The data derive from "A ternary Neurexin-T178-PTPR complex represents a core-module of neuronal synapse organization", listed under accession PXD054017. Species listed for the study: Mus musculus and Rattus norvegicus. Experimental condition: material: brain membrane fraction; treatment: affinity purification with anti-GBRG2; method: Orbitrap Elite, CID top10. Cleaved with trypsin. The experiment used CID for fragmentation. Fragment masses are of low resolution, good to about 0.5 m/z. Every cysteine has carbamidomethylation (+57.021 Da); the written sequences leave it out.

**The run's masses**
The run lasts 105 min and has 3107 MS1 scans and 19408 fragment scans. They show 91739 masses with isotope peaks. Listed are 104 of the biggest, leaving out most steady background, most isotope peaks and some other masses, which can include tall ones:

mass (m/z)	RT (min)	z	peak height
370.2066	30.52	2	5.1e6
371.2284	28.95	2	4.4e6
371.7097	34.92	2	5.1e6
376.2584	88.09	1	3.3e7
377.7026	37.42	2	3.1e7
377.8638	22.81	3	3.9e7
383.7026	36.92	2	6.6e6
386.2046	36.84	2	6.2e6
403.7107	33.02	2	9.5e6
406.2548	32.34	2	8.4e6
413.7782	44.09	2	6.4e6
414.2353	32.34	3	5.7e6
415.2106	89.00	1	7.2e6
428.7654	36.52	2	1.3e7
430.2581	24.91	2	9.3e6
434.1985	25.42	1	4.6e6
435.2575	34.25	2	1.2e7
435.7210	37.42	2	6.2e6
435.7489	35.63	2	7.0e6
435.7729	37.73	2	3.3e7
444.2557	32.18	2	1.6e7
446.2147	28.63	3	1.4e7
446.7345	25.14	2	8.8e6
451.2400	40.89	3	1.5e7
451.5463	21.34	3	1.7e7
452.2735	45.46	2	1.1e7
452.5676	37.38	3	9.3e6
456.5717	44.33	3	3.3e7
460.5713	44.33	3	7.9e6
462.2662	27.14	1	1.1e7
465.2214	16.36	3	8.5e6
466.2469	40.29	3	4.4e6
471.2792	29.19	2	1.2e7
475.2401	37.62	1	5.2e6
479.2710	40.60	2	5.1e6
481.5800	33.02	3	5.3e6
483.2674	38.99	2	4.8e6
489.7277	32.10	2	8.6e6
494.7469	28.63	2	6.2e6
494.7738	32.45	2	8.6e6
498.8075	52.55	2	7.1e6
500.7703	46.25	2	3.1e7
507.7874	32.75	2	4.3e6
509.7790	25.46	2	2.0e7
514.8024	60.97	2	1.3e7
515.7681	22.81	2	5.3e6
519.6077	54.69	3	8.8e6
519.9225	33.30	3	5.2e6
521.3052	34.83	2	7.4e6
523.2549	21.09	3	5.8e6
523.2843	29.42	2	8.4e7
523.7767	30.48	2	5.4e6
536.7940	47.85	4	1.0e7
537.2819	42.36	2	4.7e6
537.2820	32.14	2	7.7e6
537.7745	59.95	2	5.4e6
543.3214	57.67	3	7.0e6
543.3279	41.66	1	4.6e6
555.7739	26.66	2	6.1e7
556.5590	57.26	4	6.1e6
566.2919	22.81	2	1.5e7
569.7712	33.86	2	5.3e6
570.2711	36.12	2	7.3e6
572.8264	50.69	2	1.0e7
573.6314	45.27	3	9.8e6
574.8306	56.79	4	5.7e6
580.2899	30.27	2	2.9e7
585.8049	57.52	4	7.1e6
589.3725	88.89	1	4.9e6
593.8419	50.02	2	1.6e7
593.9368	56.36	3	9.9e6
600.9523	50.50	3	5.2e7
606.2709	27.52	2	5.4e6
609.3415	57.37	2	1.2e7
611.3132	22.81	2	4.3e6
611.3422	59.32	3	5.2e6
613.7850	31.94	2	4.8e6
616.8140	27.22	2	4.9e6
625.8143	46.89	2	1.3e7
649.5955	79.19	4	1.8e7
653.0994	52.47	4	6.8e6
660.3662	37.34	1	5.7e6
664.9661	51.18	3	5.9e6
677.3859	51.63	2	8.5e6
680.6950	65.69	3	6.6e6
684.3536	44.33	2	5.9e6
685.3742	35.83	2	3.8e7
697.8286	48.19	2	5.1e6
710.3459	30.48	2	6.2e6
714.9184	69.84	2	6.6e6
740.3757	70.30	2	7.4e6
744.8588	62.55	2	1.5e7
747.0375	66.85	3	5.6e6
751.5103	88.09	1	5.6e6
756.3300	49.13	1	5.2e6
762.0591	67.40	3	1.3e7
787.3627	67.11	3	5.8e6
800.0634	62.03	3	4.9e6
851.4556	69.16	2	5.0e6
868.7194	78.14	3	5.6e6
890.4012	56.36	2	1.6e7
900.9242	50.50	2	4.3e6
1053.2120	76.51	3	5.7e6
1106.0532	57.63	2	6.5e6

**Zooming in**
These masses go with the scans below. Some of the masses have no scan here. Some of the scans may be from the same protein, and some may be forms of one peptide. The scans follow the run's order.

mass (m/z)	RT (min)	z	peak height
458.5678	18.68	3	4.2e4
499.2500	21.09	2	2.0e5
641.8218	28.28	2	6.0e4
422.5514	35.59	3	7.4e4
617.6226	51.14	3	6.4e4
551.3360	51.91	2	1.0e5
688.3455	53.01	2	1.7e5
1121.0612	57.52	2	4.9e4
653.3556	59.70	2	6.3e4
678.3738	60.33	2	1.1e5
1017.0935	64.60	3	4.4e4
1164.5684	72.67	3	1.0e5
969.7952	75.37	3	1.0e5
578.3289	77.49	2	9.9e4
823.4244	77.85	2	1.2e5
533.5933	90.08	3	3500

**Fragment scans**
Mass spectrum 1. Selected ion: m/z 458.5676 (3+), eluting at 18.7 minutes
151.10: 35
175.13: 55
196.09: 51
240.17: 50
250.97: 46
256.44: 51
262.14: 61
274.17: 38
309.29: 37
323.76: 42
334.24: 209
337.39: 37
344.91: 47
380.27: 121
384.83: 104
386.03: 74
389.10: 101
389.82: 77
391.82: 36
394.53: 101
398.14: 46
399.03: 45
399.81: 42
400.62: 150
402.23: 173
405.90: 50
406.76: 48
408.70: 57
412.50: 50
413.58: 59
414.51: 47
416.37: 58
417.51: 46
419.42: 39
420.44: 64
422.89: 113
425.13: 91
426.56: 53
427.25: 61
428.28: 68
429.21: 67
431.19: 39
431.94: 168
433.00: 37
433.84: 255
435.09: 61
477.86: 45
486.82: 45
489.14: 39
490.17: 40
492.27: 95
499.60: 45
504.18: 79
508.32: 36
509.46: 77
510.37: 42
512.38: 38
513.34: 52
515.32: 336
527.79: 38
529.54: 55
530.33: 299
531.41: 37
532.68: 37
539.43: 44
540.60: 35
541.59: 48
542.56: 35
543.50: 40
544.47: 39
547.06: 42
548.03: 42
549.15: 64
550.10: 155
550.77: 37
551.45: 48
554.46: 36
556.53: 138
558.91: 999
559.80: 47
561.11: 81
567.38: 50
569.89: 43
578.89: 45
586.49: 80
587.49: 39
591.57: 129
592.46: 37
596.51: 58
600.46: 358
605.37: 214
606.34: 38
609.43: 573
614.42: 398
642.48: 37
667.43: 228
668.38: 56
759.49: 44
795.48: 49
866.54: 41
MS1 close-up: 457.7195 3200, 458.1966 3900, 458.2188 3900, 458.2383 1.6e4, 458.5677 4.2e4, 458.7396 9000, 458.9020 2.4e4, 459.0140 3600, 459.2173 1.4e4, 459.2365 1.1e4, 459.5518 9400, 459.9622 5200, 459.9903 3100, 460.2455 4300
Peptide matches:
1) (fo)-KTSYAQHQQVR 0.65
2) K(fo)TSYAQHQQVR 0.25
3) anything else 0.10
The fragments leave the site open.
Source protein: Small ribosomal subunit protein eS1 (Rps3a, P97351)
Interpreted peaks for the first candidate:
y1 +R: 175.13
y2 +V: 274.17
y3 +Q: 402.23
y4 +Q: 530.33
y5 +H: 667.43
y5^2+: 334.24
y6 +Q: 795.48
y7 +A: 866.54
y7^2+: 433.84
y8^2+ +Y: 515.32
y9^2+ +S: 558.91
y10^2+ +T: 609.43
b4: 508.32
b7^2+ +AQH: 422.89
b10^2+ +QQV: 600.46
b10-18^2+: 591.57
b10^3+ or y10-18^3+: 400.62
y4 isotope: 531.41
y5 isotope: 668.38

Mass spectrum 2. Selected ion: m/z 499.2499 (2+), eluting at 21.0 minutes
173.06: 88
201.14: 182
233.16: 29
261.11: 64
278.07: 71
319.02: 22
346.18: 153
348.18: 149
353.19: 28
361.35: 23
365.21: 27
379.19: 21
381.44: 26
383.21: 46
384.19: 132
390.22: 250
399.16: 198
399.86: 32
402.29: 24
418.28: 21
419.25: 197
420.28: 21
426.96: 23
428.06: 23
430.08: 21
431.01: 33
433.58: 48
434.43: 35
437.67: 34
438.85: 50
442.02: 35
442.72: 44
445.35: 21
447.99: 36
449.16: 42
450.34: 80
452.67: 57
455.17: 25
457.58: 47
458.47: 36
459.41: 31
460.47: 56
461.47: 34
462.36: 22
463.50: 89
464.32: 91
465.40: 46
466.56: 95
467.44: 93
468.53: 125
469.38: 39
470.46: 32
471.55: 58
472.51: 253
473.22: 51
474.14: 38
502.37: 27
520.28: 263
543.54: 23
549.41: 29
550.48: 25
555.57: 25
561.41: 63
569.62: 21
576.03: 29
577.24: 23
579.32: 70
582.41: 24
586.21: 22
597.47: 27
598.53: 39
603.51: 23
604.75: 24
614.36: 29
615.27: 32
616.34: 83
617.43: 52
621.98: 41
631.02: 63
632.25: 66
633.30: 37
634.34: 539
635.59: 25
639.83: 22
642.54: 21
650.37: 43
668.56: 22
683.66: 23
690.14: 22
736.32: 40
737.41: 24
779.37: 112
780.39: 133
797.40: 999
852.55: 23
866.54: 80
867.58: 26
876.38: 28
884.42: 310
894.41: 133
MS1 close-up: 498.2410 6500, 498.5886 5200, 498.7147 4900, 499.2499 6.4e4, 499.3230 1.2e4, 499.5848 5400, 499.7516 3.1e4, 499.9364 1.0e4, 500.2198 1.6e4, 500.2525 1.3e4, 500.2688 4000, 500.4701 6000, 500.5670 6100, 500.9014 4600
Peptide matches:
1) LSYNTASNK 0.99
Source protein: Large ribosomal subunit protein eL34 (Rpl34, Q9D1R9)
Interpreted peaks:
y3 +SNK: 348.18
y4 +A: 419.25
y5 +T: 520.28
y6 +N: 634.34
y7 +Y: 797.40
y7^2+: 399.16
y8 +S: 884.42
b2 +LS: 201.14
b5 +YNT: 579.32
b6 +A: 650.37
y6-18: 616.34
y7-18: 779.37
y7-17: 780.39
y7-18^2+: 390.22
b3-18: 346.18
a2: 173.06
y4 isotope: 420.28

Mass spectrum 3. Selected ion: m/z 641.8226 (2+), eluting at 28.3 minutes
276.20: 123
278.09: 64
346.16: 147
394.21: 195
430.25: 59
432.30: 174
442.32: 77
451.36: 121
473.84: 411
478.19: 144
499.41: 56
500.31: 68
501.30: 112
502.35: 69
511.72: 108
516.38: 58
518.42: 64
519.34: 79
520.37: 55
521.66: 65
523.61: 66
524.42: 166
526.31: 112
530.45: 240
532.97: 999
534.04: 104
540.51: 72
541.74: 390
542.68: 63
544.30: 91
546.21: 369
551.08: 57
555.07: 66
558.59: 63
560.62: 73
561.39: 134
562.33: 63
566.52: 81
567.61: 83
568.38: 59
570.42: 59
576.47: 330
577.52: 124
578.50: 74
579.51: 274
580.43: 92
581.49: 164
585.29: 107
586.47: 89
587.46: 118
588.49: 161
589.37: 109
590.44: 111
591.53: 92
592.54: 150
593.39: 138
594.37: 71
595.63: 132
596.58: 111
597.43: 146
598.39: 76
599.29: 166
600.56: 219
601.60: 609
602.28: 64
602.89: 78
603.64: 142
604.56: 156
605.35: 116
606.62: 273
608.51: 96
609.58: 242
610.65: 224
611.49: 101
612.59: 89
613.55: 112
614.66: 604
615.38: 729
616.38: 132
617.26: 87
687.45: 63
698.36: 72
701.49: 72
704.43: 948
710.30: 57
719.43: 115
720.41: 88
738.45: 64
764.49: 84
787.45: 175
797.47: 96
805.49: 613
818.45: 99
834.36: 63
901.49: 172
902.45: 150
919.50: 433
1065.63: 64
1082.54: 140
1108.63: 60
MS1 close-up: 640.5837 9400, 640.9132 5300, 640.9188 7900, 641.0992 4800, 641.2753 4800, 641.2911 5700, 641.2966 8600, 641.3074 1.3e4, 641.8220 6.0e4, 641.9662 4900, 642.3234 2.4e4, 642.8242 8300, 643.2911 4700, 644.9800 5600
Against scan 2, this peptide measures about 285.15 Da heavier. Shifted by that mass, divided by the ion's charge: that scan's y4 to 704.43 (y6 here), y5 to 805.49 (y7 here), y6 to 919.50 (y8 here), y7 to 1082.54 (y9 here), y7^2+ to 541.74 (y9^2+ here).
Peptide matches:
1) LSYNTASNK(fo)TR 0.65
2) LSYNTASNKT(fo)R 0.15
3) LSYNTAS(fo)NKTR 0.05
The fragments leave the site open.
Source protein: Large ribosomal subunit protein eL34 (Rpl34, Q9D1R9)
Interpreted peaks for the first candidate:
y2 +TR: 276.20
y3 +K(fo): 432.30
y4 +N: 546.21
y6 +AS: 704.43
y7 +T: 805.49
y8 +N: 919.50
y9 +Y: 1082.54
y9^2+: 541.74
y10^2+ +S: 585.29
b4: 478.19
b10: 1108.63
y6-17: 687.45
y7-18: 787.45
y8-18: 901.49
y9-17: 1065.63
y9-18^2+: 532.97
b3-18: 346.16
b5-18: 561.39
b7-18: 719.43
b8-17: 834.36

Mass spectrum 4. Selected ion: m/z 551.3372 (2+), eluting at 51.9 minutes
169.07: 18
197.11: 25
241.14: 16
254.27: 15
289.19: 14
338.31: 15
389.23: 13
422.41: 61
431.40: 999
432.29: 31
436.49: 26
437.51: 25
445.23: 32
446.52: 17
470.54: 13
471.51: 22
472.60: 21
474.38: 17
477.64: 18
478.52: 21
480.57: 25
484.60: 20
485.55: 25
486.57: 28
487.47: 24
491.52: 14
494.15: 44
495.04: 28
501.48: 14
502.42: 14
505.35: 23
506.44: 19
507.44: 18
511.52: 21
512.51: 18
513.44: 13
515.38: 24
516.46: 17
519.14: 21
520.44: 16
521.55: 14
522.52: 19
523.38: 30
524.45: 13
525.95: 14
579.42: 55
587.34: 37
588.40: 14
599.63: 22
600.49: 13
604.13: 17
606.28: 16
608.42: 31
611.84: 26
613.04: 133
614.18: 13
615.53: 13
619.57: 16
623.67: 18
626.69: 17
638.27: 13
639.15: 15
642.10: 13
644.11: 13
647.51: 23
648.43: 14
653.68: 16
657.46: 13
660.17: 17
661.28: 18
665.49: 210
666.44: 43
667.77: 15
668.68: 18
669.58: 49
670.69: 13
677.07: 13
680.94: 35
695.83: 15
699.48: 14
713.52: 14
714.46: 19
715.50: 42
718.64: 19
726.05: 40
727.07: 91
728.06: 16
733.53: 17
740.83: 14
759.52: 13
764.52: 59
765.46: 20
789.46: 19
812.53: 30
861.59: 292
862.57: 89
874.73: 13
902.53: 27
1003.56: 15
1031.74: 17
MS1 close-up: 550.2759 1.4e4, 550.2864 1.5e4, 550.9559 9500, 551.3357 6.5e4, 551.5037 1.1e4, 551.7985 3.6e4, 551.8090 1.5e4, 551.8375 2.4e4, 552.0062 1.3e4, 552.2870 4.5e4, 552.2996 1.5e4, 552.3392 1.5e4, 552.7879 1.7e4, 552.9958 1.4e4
Peptide matches:
1) (fo)-LVPVGYGIKK 0.85
2) anything else 0.15
Source protein: Elongation factor 1-beta (Eef1b, O70251) (or a close relative)
Interpreted peaks:
y4: 445.23
y5 +Y: 608.42
y6 +G: 665.49
y7 +V: 764.52
y8 +P: 861.59
y8^2+: 431.40
y6 isotope: 666.44
y7 isotope: 765.46
y8 isotope: 862.57

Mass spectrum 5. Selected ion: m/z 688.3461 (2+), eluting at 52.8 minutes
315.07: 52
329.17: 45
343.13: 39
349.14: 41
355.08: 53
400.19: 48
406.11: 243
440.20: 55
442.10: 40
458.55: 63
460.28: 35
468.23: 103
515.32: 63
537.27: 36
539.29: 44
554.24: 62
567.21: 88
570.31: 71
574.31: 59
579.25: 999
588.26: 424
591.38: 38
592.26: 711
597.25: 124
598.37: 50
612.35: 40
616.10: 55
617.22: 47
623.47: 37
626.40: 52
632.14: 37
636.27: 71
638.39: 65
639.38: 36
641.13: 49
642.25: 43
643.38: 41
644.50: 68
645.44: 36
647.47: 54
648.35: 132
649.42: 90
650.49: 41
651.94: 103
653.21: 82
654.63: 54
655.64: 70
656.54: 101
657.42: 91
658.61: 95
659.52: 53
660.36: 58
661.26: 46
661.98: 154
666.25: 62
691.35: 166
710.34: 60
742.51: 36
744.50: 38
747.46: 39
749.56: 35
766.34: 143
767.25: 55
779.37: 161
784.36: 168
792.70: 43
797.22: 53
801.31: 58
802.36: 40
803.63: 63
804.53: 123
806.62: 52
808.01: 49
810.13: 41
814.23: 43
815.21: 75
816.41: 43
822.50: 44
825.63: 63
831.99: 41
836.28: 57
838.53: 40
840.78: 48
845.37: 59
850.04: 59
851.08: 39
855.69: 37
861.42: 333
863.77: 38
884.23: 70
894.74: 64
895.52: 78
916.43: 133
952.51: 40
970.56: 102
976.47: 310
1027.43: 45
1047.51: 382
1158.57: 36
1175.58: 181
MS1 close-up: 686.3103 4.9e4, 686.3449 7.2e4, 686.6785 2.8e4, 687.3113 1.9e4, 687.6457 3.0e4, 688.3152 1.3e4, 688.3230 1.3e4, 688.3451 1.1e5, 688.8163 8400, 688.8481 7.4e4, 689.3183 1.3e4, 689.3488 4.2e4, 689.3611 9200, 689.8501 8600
Peptide matches:
1) SIQADGLVWGSS(fo)K 0.45
2) SIQADGLVWGS(fo)SK 0.45
The fragments leave the site open.
Source protein: Elongation factor 1-beta (Eef1b, O70251) (or a close relative)
Interpreted peaks for the first candidate:
y3 +SS(fo)K: 349.14
y4 +G: 406.11
y5 +W: 592.26
y6 +V: 691.35
y7 +L: 804.53
y8 +G: 861.42
y9 +D: 976.47
y10 +A: 1047.51
y11 +Q: 1175.58
y11^2+: 588.26
b3 +SIQ: 329.17
b4 +A: 400.19
b8: 784.36
b9 +W: 970.56
b10 +G: 1027.43
y5-18: 574.31
y11-17: 1158.57
y11-18^2+: 579.25
b6-18: 554.24
b8-18: 766.34
b9-18: 952.51
b8-18 isotope: 767.25

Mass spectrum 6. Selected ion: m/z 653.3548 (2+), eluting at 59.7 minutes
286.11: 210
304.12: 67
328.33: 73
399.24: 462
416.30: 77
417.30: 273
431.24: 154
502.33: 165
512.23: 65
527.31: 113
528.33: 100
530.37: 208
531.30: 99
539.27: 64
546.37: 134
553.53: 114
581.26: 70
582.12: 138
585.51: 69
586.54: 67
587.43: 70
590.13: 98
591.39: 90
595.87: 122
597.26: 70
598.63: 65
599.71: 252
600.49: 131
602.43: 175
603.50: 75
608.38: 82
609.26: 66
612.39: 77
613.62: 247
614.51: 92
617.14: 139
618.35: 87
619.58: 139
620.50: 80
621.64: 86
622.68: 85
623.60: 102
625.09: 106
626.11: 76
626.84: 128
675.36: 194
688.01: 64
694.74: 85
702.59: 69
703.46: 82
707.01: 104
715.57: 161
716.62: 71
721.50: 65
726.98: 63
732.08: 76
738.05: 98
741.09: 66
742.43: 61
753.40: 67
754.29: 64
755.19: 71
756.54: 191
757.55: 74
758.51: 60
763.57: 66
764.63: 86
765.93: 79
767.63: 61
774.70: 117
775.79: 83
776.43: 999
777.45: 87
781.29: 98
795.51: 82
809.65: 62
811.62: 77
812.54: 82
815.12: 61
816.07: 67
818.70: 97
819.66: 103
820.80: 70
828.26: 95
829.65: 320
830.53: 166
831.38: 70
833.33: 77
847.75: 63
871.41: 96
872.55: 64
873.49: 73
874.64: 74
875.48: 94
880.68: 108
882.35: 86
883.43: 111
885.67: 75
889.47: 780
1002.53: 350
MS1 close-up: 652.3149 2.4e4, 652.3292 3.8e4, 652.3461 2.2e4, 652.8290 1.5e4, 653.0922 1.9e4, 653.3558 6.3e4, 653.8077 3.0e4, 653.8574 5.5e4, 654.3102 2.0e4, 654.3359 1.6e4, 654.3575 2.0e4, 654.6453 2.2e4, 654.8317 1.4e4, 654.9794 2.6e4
Peptide matches:
1) FK(fo)LITEDVQGK 0.65
2) (fo)-FKLITEDVQGK 0.20
3) anything else 0.15
The fragments leave the site open.
Source protein: Small ribosomal subunit protein eS1 (Rps3a, P97351)
Interpreted peaks for the first candidate:
y4: 431.24
y5 +D: 546.37
y6 +E: 675.36
y7 +T: 776.43
y8 +I: 889.47
y9 +L: 1002.53
b2 +FK(fo): 304.12
b3 +L: 417.30
b4 +I: 530.37
b7 +TED: 875.48
b2-18: 286.11
b3-18: 399.24
b6-18: 742.43
a4: 502.33
b4 isotope: 531.30
y7 isotope: 777.45

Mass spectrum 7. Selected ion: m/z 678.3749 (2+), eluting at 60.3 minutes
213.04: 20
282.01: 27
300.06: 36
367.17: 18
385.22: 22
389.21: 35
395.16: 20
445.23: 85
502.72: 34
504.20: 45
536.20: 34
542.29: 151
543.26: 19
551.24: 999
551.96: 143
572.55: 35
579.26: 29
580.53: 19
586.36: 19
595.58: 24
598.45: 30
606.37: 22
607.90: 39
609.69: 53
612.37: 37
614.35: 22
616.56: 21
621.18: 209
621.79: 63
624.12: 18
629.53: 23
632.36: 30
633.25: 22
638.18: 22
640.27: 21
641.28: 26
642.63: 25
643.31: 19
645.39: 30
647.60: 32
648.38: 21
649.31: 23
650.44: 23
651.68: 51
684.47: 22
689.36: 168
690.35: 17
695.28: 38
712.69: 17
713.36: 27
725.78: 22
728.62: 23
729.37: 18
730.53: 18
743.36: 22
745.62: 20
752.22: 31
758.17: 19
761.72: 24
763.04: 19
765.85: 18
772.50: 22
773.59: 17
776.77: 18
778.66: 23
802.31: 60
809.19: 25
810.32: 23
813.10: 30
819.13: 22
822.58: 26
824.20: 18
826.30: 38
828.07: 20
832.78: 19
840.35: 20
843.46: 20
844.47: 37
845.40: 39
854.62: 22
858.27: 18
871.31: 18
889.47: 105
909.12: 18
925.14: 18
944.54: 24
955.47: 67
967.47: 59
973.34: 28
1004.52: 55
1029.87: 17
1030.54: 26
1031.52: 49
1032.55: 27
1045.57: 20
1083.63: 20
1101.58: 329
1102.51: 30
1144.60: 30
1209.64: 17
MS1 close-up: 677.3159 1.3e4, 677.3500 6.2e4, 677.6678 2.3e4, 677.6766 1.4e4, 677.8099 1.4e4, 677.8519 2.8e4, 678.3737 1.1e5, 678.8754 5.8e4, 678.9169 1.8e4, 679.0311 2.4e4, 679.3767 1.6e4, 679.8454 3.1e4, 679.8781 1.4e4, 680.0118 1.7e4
Peptide matches: none found

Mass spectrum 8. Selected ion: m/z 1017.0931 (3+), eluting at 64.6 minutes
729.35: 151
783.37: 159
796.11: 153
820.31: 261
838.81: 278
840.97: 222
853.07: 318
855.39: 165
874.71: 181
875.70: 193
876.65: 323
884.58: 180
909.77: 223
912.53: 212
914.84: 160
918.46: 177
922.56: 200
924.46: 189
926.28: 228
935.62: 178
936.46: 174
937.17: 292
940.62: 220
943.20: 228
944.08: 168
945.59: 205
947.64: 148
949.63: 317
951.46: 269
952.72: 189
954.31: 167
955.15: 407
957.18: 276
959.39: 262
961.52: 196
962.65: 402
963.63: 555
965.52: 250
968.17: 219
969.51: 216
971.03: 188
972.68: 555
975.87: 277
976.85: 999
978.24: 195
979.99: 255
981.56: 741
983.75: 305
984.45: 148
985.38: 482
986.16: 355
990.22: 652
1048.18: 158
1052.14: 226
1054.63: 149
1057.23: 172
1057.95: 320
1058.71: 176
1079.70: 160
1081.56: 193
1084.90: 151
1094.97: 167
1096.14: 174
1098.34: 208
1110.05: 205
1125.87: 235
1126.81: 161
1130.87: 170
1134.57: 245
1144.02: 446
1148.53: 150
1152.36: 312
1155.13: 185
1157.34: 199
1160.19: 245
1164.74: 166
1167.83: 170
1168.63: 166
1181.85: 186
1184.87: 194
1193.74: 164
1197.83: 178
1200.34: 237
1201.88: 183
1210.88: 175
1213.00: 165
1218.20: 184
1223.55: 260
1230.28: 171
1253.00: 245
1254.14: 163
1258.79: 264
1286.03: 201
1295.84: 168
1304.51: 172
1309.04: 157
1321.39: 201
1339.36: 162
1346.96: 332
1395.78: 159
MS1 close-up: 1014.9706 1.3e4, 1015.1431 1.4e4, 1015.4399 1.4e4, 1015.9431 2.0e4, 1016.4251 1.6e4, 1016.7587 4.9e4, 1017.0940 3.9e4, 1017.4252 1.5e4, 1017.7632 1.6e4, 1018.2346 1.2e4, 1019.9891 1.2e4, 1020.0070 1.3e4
Peptide matches: not identified

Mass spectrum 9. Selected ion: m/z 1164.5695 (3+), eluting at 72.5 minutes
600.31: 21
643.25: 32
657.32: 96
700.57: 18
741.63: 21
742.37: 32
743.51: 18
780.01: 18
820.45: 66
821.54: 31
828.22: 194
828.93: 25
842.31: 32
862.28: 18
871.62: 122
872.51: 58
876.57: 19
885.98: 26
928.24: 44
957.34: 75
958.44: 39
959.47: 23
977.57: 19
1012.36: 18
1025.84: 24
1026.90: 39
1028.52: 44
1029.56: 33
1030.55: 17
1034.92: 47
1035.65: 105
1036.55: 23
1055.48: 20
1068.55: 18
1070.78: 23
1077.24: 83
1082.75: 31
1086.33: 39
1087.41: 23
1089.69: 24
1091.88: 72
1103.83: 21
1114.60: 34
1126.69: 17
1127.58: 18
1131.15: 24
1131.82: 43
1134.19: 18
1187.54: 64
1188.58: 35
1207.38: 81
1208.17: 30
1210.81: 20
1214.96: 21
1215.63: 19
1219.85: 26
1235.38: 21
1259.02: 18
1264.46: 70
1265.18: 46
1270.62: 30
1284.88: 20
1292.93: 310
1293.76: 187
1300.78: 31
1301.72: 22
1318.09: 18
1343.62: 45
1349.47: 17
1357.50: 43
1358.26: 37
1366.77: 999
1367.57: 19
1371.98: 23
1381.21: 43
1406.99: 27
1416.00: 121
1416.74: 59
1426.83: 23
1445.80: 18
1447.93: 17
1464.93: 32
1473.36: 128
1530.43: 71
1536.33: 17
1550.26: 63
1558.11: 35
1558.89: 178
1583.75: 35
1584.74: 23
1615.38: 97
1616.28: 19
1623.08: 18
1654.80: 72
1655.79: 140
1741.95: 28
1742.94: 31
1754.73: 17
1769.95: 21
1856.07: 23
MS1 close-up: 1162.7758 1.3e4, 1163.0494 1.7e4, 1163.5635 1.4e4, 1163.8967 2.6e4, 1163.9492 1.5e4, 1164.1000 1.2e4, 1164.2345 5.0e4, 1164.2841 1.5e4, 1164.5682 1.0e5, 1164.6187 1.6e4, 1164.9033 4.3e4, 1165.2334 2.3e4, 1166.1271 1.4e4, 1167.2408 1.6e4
Peptide matches: unidentified

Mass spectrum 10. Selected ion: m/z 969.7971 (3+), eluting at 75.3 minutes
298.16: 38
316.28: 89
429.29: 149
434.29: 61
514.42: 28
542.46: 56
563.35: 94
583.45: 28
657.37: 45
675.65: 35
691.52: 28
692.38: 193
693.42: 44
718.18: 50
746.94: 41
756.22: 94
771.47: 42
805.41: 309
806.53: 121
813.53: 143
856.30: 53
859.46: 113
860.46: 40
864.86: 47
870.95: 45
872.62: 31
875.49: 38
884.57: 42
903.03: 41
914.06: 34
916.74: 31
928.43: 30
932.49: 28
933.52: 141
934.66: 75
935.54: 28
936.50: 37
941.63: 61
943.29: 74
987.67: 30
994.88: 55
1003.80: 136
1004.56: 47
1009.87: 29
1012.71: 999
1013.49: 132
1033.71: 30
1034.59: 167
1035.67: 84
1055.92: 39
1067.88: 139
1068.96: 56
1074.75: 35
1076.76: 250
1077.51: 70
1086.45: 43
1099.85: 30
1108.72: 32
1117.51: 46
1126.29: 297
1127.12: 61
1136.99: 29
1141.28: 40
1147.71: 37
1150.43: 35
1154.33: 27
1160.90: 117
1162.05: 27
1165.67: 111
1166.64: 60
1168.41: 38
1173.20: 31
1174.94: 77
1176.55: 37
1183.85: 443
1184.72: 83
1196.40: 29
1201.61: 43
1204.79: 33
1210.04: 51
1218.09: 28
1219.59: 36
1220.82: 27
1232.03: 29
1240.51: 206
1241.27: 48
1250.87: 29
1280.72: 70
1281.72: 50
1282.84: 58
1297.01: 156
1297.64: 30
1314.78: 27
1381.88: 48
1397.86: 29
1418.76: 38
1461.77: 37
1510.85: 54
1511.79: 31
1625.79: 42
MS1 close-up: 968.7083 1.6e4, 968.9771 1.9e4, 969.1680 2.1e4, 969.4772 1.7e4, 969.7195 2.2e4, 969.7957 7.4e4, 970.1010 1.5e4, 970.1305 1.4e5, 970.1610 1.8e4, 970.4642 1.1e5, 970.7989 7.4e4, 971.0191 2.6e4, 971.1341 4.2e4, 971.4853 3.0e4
Peptide matches:
1) (fo)-SSILLDVKPWDDETDMTKLEECVR 0.75
2) S(fo)SILLDVKPWDDETDMTKLEECVR 0.05
3) SS(fo)ILLDVKPWDDETDMTKLEECVR 0.05
The fragments leave the site open.
Source protein: Elongation factor 1-beta (Eef1b, O70251) (or a close relative)
Interpreted peaks for the first candidate:
y3 +CVR: 434.29
y4 +E: 563.35
y5 +E: 692.38
y6 +L: 805.41
y7 +K: 933.52
y8 +T: 1034.59
y9 +M: 1165.67
y10 +D: 1280.72
y12 +ET: 1510.85
y12^2+: 756.22
y13 +D: 1625.79
y13^2+: 813.53
y14^2+ +D: 870.95
y16^2+ +PW: 1012.71
y17^2+ +K: 1076.76
y18^2+ +V: 1126.29
y19^2+ +D: 1183.85
y20^2+ +L: 1240.51
y21^2+ +L: 1297.01
b3 +(fo)-SSI: 316.28
b4 +L: 429.29
b5 +L: 542.46
b6 +D: 657.37
b8 +VK: 884.57
b11 +PWD: 1282.84
b12 +D: 1397.86
b19^2+: 1108.72
b20^2+ +E: 1173.20
b3-18: 298.16
y17-18^2+ or y17-17^2+: 1067.88
y5 isotope: 693.42
y6 isotope: 806.53
y7 isotope: 934.66
y8 isotope: 1035.67
y9 isotope: 1166.64
y10 isotope: 1281.72
y12 isotope: 1511.79

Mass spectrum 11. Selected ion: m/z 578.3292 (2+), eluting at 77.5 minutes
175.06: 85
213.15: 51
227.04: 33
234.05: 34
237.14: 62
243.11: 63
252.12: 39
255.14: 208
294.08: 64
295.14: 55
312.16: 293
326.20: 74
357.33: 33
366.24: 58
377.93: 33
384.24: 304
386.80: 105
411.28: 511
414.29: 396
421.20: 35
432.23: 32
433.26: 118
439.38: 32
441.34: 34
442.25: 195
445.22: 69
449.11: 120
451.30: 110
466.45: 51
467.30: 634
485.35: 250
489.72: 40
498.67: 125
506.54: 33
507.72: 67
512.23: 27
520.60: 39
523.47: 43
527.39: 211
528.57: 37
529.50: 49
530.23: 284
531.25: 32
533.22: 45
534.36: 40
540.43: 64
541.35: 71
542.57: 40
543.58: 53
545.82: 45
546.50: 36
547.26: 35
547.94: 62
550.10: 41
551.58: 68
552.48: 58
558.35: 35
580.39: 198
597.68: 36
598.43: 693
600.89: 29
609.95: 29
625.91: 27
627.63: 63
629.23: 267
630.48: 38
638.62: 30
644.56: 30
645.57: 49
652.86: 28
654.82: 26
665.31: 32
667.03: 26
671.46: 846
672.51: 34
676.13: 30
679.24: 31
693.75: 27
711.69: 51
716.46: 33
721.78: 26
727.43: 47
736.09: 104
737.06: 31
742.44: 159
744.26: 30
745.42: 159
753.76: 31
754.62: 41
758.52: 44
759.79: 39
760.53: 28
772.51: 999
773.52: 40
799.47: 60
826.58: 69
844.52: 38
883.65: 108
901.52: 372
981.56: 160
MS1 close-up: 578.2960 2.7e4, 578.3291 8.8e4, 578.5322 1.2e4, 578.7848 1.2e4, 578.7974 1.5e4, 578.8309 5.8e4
Peptide matches:
1) (fo)-LLETLFVHR 0.90
Source protein: Very-long-chain enoyl-CoA reductase (Tecr, Q9CY27)
Interpreted peaks:
y1 +R: 175.06
y2 +H: 312.16
y3 +V: 411.28
y4 +F: 558.35
y5 +L: 671.46
y6 +T: 772.51
y6^2+: 386.80
y7 +E: 901.52
y7^2+: 451.30
b2 +(fo)-LL: 255.14
b3 +E: 384.24
b4 +T: 485.35
b5 +L: 598.43
b6 +F: 745.42
b7 +V: 844.52
b8 +H: 981.56
y4-17: 541.35
y7-18^2+: 442.25
b2-18: 237.14
b3-18: 366.24
b4-18: 467.30
b5-18: 580.39
b6-18: 727.43
b7-18: 826.58
y5 isotope: 672.51
y6 isotope: 773.52

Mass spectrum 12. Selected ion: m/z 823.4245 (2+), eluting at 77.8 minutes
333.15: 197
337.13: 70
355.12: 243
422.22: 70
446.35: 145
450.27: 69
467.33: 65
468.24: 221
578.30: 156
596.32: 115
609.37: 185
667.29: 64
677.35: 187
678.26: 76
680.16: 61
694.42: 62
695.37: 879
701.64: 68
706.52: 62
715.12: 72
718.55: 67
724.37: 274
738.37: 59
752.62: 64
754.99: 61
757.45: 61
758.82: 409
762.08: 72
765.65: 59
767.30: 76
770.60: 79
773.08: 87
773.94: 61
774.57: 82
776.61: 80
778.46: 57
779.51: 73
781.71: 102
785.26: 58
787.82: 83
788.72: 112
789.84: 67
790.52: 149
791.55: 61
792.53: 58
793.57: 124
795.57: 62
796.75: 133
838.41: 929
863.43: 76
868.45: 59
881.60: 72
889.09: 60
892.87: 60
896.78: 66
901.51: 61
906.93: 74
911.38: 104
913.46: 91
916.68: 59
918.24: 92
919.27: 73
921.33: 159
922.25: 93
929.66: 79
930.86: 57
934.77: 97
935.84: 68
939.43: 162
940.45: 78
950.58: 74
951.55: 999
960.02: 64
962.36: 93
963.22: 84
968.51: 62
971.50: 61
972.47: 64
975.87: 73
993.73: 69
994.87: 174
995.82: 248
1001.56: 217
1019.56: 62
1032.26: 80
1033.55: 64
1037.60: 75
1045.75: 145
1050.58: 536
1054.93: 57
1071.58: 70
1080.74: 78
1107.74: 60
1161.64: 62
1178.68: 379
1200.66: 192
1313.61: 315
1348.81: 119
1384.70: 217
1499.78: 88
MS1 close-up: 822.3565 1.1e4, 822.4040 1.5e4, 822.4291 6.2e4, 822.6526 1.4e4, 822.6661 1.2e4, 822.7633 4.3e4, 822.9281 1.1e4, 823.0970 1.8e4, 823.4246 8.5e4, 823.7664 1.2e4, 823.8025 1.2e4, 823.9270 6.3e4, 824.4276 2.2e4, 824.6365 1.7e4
Peptide matches:
1) (fo)-TPAGLQVLNDYLADK 0.75
2) T(fo)PAGLQVLNDYLADK 0.10
The fragments leave the site open.
Source protein: Elongation factor 1-beta (Eef1b, O70251) (or a close relative)
Interpreted peaks for the first candidate:
y3 +ADK: 333.15
y4 +L: 446.35
y5 +Y: 609.37
y6 +D: 724.37
y7 +N: 838.41
y8 +L: 951.55
y9 +V: 1050.58
y10 +Q: 1178.68
y12 +GL: 1348.81
y14^2+ +PA: 758.82
b4: 355.12
b5 +L: 468.24
b6 +Q: 596.32
b7 +V: 695.37
b10 +LND: 1037.60
b11 +Y: 1200.66
b12 +L: 1313.61
b13 +A: 1384.70
b14 +D: 1499.78
y9-17: 1033.55
y10-17: 1161.64
b4-18: 337.13
b5-18: 450.27
b6-18: 578.30
b7-18: 677.35
b8-18: 790.52
b10-18: 1019.56
b7-18 isotope: 678.26

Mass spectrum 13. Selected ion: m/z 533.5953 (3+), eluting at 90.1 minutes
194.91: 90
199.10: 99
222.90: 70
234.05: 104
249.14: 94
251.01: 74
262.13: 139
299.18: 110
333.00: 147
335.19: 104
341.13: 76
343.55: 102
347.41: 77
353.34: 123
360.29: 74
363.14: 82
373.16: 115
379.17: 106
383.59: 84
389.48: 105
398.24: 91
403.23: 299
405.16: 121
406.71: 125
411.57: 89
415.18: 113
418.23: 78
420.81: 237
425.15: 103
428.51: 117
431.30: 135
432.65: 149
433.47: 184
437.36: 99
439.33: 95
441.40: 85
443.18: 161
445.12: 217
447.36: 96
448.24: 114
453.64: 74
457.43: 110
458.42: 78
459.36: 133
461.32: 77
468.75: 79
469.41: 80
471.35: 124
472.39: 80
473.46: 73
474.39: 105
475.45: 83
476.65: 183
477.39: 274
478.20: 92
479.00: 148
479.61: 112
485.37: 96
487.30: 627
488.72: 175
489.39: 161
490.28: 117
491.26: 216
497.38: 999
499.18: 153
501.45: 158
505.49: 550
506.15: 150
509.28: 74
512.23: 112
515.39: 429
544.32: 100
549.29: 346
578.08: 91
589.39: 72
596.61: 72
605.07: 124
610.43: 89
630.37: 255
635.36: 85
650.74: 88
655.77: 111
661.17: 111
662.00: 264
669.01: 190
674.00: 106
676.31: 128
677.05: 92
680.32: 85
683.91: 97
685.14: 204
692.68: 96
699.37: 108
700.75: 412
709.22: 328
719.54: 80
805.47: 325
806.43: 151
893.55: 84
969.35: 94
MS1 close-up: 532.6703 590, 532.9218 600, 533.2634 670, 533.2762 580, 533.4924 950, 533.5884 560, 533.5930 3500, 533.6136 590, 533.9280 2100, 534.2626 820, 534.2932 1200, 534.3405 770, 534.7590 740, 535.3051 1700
Peptide matches: no confident match

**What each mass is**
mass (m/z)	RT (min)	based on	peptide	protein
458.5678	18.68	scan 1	(fo)-KTSYAQHQQVR (site uncertain)	Rps3a
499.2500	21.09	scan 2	LSYNTASNK	Rpl34
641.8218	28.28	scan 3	LSYNTASNK(fo)TR (site uncertain)	Rpl34
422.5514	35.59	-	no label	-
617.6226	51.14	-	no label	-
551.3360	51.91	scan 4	(fo)-LVPVGYGIKK	Eef1b (or a close relative)
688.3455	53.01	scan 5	SIQADGLVWGSS(fo)K (site uncertain)	Eef1b (or a close relative)
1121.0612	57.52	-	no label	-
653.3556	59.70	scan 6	FK(fo)LITEDVQGK (site uncertain)	Rps3a
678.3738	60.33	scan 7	no label	-
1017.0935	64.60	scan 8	no label	-
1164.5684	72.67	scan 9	no label	-
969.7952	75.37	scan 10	(fo)-SSILLDVKPWDDETDMTKLEECVR (site uncertain)	Eef1b (or a close relative)
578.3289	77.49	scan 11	(fo)-LLETLFVHR	Tecr
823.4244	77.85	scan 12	(fo)-TPAGLQVLNDYLADK (site uncertain)	Eef1b (or a close relative)
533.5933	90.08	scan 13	no label	-

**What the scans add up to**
- Scans 1 and 6: 2 peptides of Small ribosomal subunit protein eS1 (Rps3a, P97351). These scans cover residues 84-94 and 152-162 of its 264 residues.
- Scans 2 and 3: 2 peptides of Large ribosomal subunit protein eL34 (Rpl34, Q9D1R9). These scans cover residues 11-21 of its 117 residues.
- Scans 4, 5, 10 and 12: 4 peptides of Elongation factor 1-beta (Eef1b, O70251). These scans cover residues 8-22 and 140-186 of its 225 residues. Each could also come from a close relative.